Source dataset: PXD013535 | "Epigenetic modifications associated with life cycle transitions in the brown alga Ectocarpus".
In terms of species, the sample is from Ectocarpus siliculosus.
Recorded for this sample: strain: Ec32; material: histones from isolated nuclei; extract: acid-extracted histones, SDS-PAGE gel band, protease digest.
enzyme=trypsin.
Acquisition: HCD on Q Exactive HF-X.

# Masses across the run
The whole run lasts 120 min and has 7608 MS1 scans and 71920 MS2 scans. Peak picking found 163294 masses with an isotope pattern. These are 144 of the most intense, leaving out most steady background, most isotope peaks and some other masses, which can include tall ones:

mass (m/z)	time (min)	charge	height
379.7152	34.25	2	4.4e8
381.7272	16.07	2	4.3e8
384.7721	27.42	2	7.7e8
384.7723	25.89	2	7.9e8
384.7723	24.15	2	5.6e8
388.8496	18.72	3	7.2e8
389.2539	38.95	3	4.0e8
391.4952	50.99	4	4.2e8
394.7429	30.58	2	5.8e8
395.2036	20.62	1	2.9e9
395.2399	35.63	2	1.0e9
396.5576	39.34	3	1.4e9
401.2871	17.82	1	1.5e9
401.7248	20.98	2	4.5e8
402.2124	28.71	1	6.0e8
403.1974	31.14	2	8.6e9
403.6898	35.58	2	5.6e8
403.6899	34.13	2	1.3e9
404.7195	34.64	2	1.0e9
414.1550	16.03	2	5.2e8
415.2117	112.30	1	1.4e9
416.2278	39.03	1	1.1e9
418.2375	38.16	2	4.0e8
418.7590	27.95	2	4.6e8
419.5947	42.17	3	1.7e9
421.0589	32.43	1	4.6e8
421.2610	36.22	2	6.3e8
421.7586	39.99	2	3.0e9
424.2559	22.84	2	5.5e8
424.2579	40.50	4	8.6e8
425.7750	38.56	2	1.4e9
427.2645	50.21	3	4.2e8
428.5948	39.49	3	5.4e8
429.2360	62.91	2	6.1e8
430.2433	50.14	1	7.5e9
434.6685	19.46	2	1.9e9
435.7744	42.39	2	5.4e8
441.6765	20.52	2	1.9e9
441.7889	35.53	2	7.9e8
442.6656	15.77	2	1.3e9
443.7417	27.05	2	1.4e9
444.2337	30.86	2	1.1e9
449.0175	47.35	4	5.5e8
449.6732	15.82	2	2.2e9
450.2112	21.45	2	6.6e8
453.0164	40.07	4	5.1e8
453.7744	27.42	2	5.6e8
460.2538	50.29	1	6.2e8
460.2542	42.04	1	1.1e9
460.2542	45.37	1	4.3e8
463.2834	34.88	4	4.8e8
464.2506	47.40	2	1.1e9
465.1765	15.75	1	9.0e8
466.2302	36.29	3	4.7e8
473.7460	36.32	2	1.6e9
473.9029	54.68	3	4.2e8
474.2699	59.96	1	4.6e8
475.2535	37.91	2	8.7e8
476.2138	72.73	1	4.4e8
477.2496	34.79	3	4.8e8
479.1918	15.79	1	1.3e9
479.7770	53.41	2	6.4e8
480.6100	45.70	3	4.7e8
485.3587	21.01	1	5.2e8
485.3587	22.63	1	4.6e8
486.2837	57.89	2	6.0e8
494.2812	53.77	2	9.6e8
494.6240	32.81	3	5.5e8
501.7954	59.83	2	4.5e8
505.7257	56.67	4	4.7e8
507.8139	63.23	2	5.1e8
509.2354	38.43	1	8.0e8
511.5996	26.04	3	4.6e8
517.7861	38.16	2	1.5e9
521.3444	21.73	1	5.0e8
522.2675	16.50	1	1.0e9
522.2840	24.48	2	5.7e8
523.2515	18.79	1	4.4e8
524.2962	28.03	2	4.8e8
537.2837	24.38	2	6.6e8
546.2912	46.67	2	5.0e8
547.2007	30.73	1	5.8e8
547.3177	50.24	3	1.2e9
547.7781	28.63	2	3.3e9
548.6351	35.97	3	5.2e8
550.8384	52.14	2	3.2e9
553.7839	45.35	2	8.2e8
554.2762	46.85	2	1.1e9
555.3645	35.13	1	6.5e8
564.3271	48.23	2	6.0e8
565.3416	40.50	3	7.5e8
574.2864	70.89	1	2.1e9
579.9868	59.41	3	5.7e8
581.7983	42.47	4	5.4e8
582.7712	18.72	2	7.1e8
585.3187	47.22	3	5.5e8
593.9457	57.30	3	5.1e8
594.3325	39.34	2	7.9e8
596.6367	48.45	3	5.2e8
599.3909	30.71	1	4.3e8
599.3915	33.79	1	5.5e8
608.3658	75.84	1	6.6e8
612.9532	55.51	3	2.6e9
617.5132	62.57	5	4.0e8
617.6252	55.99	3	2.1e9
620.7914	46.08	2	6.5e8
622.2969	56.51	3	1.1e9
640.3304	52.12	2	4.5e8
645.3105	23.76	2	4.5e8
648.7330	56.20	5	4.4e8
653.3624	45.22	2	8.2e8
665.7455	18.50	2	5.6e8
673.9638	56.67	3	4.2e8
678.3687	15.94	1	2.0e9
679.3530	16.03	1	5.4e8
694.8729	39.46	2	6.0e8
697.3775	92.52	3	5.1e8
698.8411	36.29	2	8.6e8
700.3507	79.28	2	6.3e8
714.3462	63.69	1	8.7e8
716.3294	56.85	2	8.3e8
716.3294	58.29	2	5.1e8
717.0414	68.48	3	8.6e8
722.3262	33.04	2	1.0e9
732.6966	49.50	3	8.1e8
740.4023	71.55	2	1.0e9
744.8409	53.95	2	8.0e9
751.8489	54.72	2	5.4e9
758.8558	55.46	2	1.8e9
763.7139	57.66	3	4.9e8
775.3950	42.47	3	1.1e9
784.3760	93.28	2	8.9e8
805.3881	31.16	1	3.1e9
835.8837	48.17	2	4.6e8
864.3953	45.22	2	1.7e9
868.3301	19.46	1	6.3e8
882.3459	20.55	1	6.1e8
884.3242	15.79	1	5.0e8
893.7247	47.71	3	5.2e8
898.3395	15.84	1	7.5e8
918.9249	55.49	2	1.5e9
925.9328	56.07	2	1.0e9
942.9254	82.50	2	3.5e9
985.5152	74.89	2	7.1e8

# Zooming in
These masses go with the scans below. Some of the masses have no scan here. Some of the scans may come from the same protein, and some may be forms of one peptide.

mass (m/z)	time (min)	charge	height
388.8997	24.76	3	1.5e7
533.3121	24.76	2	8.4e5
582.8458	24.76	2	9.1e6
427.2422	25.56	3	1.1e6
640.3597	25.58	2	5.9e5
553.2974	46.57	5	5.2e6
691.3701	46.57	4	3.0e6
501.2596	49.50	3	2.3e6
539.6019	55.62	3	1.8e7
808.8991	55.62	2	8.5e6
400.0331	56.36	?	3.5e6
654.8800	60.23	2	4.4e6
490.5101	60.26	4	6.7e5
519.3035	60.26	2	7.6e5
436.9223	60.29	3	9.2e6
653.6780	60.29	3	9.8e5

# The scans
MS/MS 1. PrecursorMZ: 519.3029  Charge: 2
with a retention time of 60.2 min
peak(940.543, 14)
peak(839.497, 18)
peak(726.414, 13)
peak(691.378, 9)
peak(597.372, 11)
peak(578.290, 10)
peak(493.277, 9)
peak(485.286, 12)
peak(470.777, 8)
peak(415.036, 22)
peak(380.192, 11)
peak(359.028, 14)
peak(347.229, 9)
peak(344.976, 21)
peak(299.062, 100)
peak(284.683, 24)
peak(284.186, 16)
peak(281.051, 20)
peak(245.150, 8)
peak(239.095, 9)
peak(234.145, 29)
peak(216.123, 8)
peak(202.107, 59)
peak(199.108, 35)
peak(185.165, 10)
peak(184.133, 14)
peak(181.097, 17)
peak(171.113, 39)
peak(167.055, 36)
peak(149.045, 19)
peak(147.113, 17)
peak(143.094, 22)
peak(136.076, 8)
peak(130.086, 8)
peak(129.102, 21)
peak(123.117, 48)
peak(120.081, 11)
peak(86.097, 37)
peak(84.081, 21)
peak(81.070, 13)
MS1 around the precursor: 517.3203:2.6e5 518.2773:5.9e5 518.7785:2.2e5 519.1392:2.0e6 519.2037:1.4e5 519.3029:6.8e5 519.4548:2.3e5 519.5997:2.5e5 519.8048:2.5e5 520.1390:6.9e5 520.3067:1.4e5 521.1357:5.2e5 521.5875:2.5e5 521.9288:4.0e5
Suggested sequence: PTIEHLLSK
Conf.: 99%
Peak identities: 84.081 (imm(K-17)); 86.097 (imm(L/I)); 129.102 (y1-18); 130.086 (y1-17); 147.113 (y1); 171.113 (a2); 181.097 (b2-18); 199.108 (b2); 234.145 (y2); 347.229 (y3); 380.192 (internal IEH); 470.777 (y8^2); 493.277 (internal IEHL); 578.290 (b5); 597.372 (y5); 691.378 (b6); 726.414 (y6); 839.497 (y7); 940.543 (y8)

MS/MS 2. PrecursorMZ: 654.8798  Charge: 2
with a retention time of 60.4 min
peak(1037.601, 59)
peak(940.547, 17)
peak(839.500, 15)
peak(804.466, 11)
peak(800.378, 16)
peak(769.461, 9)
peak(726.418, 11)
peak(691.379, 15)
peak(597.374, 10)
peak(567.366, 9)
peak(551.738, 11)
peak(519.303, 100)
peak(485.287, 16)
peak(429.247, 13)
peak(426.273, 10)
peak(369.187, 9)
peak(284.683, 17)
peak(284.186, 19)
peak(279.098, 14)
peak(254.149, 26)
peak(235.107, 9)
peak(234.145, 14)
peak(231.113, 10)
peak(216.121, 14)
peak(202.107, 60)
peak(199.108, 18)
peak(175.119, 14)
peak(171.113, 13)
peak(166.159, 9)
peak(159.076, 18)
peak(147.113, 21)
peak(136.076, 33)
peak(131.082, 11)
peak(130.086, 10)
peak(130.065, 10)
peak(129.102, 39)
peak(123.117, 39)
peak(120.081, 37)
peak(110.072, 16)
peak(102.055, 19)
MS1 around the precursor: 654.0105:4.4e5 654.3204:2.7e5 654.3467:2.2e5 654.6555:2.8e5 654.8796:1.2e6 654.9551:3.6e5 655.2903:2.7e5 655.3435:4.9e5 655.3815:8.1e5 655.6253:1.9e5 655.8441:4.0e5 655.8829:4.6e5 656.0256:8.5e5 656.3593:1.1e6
Relative to scan 1, this peptide measures about 271.15 Da heavier. The two peak together, so the shorter may have broken off the longer in the ion source. Shared peaks include scan 1's y1, y2, y5, y6, y7 and y8.
Suggested sequence: ASIPTIEHLLSK
Conf.: 99%
Peak identities: 102.055 (imm(E)); 110.072 (imm(H)); 129.102 (y1-18); 130.086 (y1-17); 131.082 (a2); 147.113 (y1); 159.076 (b2); 171.113 (internal PT-28); 199.108 (internal PT); 234.145 (y2); 254.149 (b3-18); 519.303 (y9^2); 597.374 (y5); 691.379 (internal PTIEHL); 726.418 (y6); 839.500 (y7); 940.547 (y8); 1037.601 (y9)

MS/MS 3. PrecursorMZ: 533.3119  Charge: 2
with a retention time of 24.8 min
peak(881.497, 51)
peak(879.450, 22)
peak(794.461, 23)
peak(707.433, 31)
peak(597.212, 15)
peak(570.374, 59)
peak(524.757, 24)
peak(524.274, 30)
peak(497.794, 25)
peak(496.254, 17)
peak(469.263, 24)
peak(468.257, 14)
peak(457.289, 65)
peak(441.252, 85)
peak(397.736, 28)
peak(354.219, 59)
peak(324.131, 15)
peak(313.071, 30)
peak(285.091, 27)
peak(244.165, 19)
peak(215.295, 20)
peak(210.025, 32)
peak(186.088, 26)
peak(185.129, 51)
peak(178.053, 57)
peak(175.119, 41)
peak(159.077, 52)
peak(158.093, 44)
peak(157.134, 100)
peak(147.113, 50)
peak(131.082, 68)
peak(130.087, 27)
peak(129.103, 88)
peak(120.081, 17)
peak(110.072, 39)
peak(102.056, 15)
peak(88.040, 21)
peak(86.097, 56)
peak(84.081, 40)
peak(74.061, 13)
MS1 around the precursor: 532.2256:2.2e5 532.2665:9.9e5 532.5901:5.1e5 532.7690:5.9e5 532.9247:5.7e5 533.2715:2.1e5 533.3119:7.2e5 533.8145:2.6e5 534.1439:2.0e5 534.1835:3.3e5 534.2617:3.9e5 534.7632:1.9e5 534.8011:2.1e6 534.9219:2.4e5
Suggested sequence: ALSSHLGRPK
Conf.: 99%
Peak identities: 84.081 (imm(K-17)); 86.097 (imm(L/I)); 110.072 (imm(H)); 129.103 (y1-18); 130.087 (y1-17); 147.113 (y1); 157.134 (a2); 185.129 (b2); 244.165 (y2); 354.219 (y6^2); 397.736 (y7^2); 441.252 (y8^2); 457.289 (y4); 468.257 (a5); 496.254 (b5); 497.794 (y9^2); 570.374 (y5); 707.433 (y6); 794.461 (y7); 881.497 (y8)

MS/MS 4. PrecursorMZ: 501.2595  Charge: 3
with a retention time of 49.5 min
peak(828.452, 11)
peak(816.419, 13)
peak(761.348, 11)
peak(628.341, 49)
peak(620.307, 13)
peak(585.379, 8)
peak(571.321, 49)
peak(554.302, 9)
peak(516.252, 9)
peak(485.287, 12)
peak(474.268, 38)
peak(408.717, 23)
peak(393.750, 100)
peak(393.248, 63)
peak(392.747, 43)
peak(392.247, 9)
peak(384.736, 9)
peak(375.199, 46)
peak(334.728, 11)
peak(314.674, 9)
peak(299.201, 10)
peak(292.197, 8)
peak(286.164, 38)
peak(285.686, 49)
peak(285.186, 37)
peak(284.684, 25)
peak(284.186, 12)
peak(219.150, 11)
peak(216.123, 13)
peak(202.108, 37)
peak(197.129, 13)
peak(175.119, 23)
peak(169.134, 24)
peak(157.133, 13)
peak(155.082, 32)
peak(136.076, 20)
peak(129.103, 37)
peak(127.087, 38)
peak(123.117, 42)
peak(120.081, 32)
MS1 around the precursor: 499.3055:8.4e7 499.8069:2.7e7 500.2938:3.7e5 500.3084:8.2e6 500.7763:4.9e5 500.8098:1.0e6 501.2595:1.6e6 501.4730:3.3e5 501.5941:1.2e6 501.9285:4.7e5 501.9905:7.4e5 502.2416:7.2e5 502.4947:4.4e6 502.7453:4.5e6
Suggested sequence: GPEDKFSLGPVAER
Conf.: 99%
Peak identities: 120.081 (imm(F)); 127.087 (a2); 155.082 (b2); 175.119 (y1); 286.164 (y5^2); 314.674 (y6^2); 375.199 (y3); 474.268 (y4); 571.321 (y5); 628.341 (y6); 761.348 (b7); 828.452 (y8)

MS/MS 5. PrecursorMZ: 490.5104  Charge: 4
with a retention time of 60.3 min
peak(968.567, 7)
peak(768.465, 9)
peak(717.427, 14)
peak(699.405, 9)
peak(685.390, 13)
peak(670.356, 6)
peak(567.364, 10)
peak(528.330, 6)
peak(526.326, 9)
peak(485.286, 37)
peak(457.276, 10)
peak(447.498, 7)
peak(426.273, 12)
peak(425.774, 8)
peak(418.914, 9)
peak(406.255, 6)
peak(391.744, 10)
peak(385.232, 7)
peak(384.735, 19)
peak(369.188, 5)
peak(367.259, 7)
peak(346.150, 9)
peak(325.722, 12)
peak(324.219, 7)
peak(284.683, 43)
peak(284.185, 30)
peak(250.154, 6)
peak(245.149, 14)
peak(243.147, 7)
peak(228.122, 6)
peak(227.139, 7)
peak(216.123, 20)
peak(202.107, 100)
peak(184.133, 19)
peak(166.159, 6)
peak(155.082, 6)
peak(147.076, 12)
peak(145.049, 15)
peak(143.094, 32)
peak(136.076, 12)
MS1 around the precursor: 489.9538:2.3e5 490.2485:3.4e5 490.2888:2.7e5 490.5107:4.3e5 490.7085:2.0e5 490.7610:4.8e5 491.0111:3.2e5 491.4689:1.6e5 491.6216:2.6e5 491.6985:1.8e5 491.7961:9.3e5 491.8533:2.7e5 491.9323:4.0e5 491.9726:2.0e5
Suggested sequence: DGPEDKFSLGPVAERLTK
Conf.: 60%
Peak identities: 447.498 (y16^4); 457.276 (y8^2); 699.405 (y6-18); 717.427 (y6)

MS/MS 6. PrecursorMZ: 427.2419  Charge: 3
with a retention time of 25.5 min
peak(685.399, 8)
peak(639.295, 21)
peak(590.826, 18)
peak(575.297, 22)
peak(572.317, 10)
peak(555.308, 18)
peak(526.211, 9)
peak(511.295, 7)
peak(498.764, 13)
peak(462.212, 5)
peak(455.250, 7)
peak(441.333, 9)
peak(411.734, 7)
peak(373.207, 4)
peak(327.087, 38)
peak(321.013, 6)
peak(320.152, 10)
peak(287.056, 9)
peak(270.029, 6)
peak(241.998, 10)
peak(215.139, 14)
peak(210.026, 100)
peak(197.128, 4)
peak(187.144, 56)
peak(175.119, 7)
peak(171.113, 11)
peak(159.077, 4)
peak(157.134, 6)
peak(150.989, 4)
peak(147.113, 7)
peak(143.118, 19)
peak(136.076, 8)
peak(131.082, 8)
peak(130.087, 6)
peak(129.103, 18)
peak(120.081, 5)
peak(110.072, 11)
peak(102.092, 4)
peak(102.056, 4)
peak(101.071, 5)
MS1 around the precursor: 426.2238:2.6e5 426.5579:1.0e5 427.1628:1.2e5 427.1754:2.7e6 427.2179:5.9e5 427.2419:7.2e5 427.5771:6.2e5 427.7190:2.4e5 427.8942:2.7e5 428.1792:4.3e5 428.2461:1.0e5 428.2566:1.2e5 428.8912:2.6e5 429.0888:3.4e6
Suggested sequence: VALSSHLGRPKD
Conf.: 99%
Peak identities: 110.072 (imm(H)); 143.118 (a2); 171.113 (b2); 411.734 (y7^2); 455.250 (y8^2); 498.764 (y9^2); 555.308 (y10^2); 572.317 (y5); 590.826 (y11^2); 685.399 (y6)

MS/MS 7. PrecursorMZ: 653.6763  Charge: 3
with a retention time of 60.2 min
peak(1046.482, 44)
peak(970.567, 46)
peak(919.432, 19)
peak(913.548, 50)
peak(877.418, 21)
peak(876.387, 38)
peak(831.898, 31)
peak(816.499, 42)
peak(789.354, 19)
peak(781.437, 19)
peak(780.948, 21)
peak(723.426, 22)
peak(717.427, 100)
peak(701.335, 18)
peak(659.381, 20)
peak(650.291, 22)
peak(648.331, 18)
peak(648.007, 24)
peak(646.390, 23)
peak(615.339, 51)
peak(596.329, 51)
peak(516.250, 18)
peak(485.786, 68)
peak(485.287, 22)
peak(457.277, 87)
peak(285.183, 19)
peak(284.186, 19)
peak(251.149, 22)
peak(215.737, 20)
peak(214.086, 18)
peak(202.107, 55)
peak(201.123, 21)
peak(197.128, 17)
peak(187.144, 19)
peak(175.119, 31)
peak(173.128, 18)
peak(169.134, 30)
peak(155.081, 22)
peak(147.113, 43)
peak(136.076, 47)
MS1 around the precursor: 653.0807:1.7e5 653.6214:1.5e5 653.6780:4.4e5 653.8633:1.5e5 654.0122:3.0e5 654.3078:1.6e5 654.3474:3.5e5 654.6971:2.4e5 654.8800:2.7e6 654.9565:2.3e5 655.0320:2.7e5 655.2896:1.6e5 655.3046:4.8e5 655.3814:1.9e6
Suggested sequence: DGPEDKFSLGPVAERLTK
Conf.: 99%
Peak identities: 147.113 (y1); 155.081 (internal GP); 169.134 (internal PV-28); 173.128 (internal SL-28); 197.128 (internal PV); 201.123 (internal SL); 457.277 (y8^2); 485.786 (y9^2); 596.329 (y16^3); 615.339 (y17^3); 646.390 (y5); 648.007 (precursor-17^3); 659.381 (y12^2); 717.427 (y6); 723.426 (y13^2); 780.948 (y14^2); 789.354 (b7); 816.499 (y7); 876.387 (b8); 913.548 (y8); 970.567 (y9); 1046.482 (b10)

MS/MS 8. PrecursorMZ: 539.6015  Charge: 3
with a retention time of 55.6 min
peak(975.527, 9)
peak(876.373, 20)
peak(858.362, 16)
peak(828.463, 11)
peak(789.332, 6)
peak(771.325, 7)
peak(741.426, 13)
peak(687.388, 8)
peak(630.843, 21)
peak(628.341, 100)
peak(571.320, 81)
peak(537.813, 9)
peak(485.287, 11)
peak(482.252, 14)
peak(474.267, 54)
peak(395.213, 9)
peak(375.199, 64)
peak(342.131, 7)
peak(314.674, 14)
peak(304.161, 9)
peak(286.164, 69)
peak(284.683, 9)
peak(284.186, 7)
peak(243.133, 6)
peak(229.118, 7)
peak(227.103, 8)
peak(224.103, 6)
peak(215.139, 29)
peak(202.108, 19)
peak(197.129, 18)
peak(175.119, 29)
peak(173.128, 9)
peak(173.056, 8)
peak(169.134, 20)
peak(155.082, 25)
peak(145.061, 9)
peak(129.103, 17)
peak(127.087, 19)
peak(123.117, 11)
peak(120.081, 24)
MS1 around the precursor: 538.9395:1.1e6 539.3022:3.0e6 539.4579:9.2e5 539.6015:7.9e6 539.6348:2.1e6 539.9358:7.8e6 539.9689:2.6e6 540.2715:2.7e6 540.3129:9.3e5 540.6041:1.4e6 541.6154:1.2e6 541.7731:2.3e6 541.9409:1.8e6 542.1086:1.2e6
Compared with scan 4, this peptide measures about 115.03 Da heavier. The peaks in common include that scan's y1, y3, y4, y5, y5^2, y6, y6^2 and y8. Moved by the same mass: that scan's b7 to 876.373 (b8 here).
Suggested sequence: DGPEDKFSLGPVAER
Conf.: 99%
Peak identities: 120.081 (imm(F)); 127.087 (internal GP-28); 145.061 (a2); 155.082 (internal GP); 169.134 (internal PV-28); 173.056 (b2); 175.119 (y1); 197.129 (internal PV); 227.103 (internal PE); 286.164 (y5^2); 304.161 (y2); 314.674 (y6^2); 342.131 (internal PED); 375.199 (y3); 474.267 (y4); 482.252 (y13^3); 571.320 (y5); 628.341 (y6); 741.426 (y7); 771.325 (b7-18); 828.463 (y8); 858.362 (b8-18); 876.373 (b8); 975.527 (y9)

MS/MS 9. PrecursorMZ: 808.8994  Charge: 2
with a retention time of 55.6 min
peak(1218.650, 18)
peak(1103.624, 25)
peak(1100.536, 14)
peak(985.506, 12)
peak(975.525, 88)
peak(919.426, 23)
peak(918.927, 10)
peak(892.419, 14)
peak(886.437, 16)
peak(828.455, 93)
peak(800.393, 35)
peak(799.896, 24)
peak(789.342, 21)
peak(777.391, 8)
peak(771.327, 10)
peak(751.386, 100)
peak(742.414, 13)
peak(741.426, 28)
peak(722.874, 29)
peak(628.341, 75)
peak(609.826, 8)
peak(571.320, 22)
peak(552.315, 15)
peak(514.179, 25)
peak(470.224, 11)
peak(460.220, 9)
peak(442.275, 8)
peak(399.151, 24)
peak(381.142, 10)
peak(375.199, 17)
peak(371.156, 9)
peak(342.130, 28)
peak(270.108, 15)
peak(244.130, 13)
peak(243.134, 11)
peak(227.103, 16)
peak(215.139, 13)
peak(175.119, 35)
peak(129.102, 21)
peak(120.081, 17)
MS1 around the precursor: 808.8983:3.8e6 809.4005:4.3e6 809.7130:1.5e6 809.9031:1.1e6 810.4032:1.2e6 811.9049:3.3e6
Same neutral mass as scan 8, at another charge and at about the same time. The peaks in common include scan 8's y1, y3, y5, y6, y7, y8 and y9.
Suggested sequence: DGPEDKFSLGPVAER
Conf.: 99%
Peak identities: 120.081 (imm(F)); 175.119 (y1); 227.103 (internal PE); 244.130 (internal DK); 270.108 (b3); 342.130 (internal PED); 371.156 (a4); 375.199 (y3); 381.142 (b4-18); 399.151 (b4); 470.224 (internal PEDK); 514.179 (b5); 552.315 (y10^2); 571.320 (y5); 609.826 (y11^2); 628.341 (y6); 722.874 (y13^2); 741.426 (y7); 751.386 (y14^2); 771.327 (b7-18); 789.342 (b7); 799.896 (precursor-18^2); 800.393 (precursor-17^2); 828.455 (y8); 975.525 (y9); 1103.624 (y10); 1218.650 (y11)
Likely also present: VNSGRDSVAVDFDTADSTM(ox)GPLR, 3+, precursor 809.38. Ions: 442.275 (y4); 777.391 (y7); 886.437 (b9); 892.419 (y8); 985.506 (b10); 1100.536 (b11)

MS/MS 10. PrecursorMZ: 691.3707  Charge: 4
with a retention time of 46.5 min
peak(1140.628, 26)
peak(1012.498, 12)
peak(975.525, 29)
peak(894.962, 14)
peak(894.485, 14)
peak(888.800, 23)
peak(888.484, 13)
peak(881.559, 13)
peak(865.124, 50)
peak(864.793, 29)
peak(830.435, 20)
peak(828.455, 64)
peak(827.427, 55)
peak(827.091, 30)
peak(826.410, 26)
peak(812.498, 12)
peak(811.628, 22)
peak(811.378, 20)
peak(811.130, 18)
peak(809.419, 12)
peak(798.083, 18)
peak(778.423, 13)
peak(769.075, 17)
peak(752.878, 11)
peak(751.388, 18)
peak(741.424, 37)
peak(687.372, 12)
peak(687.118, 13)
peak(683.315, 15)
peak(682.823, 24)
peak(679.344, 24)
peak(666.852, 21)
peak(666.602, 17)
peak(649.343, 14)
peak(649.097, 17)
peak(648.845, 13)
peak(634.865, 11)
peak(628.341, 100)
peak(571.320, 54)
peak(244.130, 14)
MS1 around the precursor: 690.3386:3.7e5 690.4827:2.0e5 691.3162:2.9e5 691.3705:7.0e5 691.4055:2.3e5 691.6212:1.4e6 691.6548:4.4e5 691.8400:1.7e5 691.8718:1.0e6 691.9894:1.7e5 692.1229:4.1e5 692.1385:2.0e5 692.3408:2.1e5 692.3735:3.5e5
Compared with scan 9, the neutral mass is about 1145.67 Da heavier. Recurring here: that scan's y5, y6, y7, y8, y9 and y14^2.
Suggested sequence: VALSSHLGRPKDGPEDKFSLGPVAER
Conf.: 90%
Peak identities: 244.130 (internal KD); 571.320 (y5); 628.341 (y6); 648.845 (y24^4); 649.097 (y24^4 13C); 649.343 (y24^4 13C2); 666.602 (y25^4); 666.852 (y25^4 13C); 687.118 (precursor-17^4); 687.372 (precursor-17^4 13C); 741.424 (y7); 751.388 (y14^2); 769.075 (y21^3); 798.083 (y22^3); 827.091 (y23^3); 827.427 (y23^3 13C); 828.455 (y8); 830.435 (b16^2); 864.793 (y24^3); 865.124 (y24^3 13C); 888.484 (y25^3); 894.485 (b17^2); 975.525 (y9)

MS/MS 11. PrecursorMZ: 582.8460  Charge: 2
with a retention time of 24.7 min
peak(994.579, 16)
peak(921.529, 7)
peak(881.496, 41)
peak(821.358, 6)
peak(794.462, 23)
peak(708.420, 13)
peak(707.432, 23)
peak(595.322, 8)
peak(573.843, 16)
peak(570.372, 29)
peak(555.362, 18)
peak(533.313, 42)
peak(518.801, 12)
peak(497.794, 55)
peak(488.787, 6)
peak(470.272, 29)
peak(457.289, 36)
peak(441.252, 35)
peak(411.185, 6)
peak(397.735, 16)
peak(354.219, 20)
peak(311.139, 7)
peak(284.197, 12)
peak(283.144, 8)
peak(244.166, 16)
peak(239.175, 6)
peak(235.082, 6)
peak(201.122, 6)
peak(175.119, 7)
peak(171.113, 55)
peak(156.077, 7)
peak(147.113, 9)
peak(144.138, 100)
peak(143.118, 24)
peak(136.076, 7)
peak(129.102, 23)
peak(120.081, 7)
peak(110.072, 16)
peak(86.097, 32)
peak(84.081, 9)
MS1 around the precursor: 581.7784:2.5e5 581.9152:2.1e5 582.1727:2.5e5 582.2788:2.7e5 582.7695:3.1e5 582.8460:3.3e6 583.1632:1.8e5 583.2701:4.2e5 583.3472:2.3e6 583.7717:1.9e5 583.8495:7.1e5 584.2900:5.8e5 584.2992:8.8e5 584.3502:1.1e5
Compared with scan 3, the neutral mass is about 99.07 Da heavier. The two peak together, so the shorter may have broken off the longer in the ion source. Shared peaks include that scan's y5, y6, y6^2, y7, y7^2, y8, y8^2 and y9^2. Moved by the same mass: that scan's b2 to 284.197 (b3 here), b5 to 595.322 (b6 here).
Suggested sequence: VALSSHLGRPK
Conf.: 99%
Peak identities: 84.081 (imm(K-17)); 86.097 (imm(L/I)); 110.072 (imm(H)); 129.102 (y1-18); 143.118 (a2); 147.113 (y1); 171.113 (b2); 201.122 (internal LS); 244.166 (y2); 284.197 (b3); 354.219 (y6^2); 397.735 (y7^2); 441.252 (y8^2); 457.289 (y4); 488.787 (y9-18^2); 497.794 (y9^2); 533.313 (y10^2); 570.372 (y5); 573.843 (precursor-18^2); 595.322 (b6); 707.432 (y6); 794.462 (y7); 881.496 (y8); 921.529 (b9); 994.579 (y9)

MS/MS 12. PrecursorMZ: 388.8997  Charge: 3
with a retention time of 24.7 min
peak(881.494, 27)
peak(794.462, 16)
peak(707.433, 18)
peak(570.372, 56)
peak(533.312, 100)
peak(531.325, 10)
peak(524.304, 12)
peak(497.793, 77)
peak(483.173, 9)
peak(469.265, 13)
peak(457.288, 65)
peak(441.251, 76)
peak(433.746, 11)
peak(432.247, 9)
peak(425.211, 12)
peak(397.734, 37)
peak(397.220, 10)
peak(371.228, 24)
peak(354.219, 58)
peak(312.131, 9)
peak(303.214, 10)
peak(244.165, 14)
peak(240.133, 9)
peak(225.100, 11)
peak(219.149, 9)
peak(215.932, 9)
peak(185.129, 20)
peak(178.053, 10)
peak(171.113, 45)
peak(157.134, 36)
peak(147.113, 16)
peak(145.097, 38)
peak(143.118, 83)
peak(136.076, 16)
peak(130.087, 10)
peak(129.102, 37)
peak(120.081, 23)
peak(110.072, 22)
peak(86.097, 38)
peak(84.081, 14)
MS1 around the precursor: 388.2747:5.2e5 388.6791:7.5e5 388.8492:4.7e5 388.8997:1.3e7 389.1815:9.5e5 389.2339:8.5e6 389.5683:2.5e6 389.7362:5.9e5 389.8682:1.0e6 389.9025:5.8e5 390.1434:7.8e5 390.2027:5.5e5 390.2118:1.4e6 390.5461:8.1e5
The same neutral mass as scan 11, at another charge and at about the same time. Shared peaks include scan 11's y6, y6^2, y7, y7^2, y8, y8^2, y9^2 and y10^2.
Suggested sequence: VALSSHLGRPK
Conf.: 99%
Peak identities: 84.081 (imm(K-17)); 86.097 (imm(L/I)); 110.072 (imm(H)); 129.102 (y1-18); 130.087 (y1-17); 143.118 (a2); 147.113 (y1); 157.134 (internal AL-28); 171.113 (b2); 185.129 (internal AL); 225.100 (internal SH); 244.165 (y2); 312.131 (internal SSH); 354.219 (y6^2); 371.228 (b4); 397.734 (y7^2); 425.211 (internal LSSH); 432.247 (y8-18^2); 441.251 (y8^2); 457.288 (y4); 497.793 (y9^2); 524.304 (y10-18^2); 533.312 (y10^2); 570.372 (y5); 707.433 (y6); 794.462 (y7); 881.494 (y8)

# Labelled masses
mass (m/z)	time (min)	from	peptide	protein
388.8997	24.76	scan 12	VALSSHLGRPK	Phosphoglycerate kinase (D8LFP9)
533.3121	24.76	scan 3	ALSSHLGRPK	Phosphoglycerate kinase (D8LFP9)
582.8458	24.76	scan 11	VALSSHLGRPK	Phosphoglycerate kinase (D8LFP9)
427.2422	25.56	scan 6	VALSSHLGRPKD	Phosphoglycerate kinase (D8LFP9)
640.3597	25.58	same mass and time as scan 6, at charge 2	VALSSHLGRPKD	Phosphoglycerate kinase (D8LFP9)
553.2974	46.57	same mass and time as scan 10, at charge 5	VALSSHLGRPKDGPEDKFSLGPVAER	Phosphoglycerate kinase (D8LFP9)
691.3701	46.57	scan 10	VALSSHLGRPKDGPEDKFSLGPVAER	Phosphoglycerate kinase (D8LFP9)
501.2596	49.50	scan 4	GPEDKFSLGPVAER	Phosphoglycerate kinase (D8LFP9)
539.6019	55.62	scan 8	DGPEDKFSLGPVAER	Phosphoglycerate kinase (D8LFP9)
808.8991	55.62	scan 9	DGPEDKFSLGPVAER	Phosphoglycerate kinase (D8LFP9)
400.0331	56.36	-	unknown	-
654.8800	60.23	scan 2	ASIPTIEHLLSK	Phosphoglycerate kinase (D8LFP9)
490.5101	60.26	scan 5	DGPEDKFSLGPVAERLTK (uncertain)	Phosphoglycerate kinase (D8LFP9), if the peptide is right
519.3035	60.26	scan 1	PTIEHLLSK	Phosphoglycerate kinase (D8LFP9)
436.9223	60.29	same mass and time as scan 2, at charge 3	ASIPTIEHLLSK	Phosphoglycerate kinase (D8LFP9)
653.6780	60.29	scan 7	DGPEDKFSLGPVAERLTK	Phosphoglycerate kinase (D8LFP9)

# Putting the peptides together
- Scans 1, 2, 3, 4, 6, 7, 8, 9, 10, 11 and 12: 9 peptides of Phosphoglycerate kinase (Esi_0151_0005, D8LFP9). These scans cover residues 86-97 and 101-129 of its 444 residues. Scan 5 may belong here too.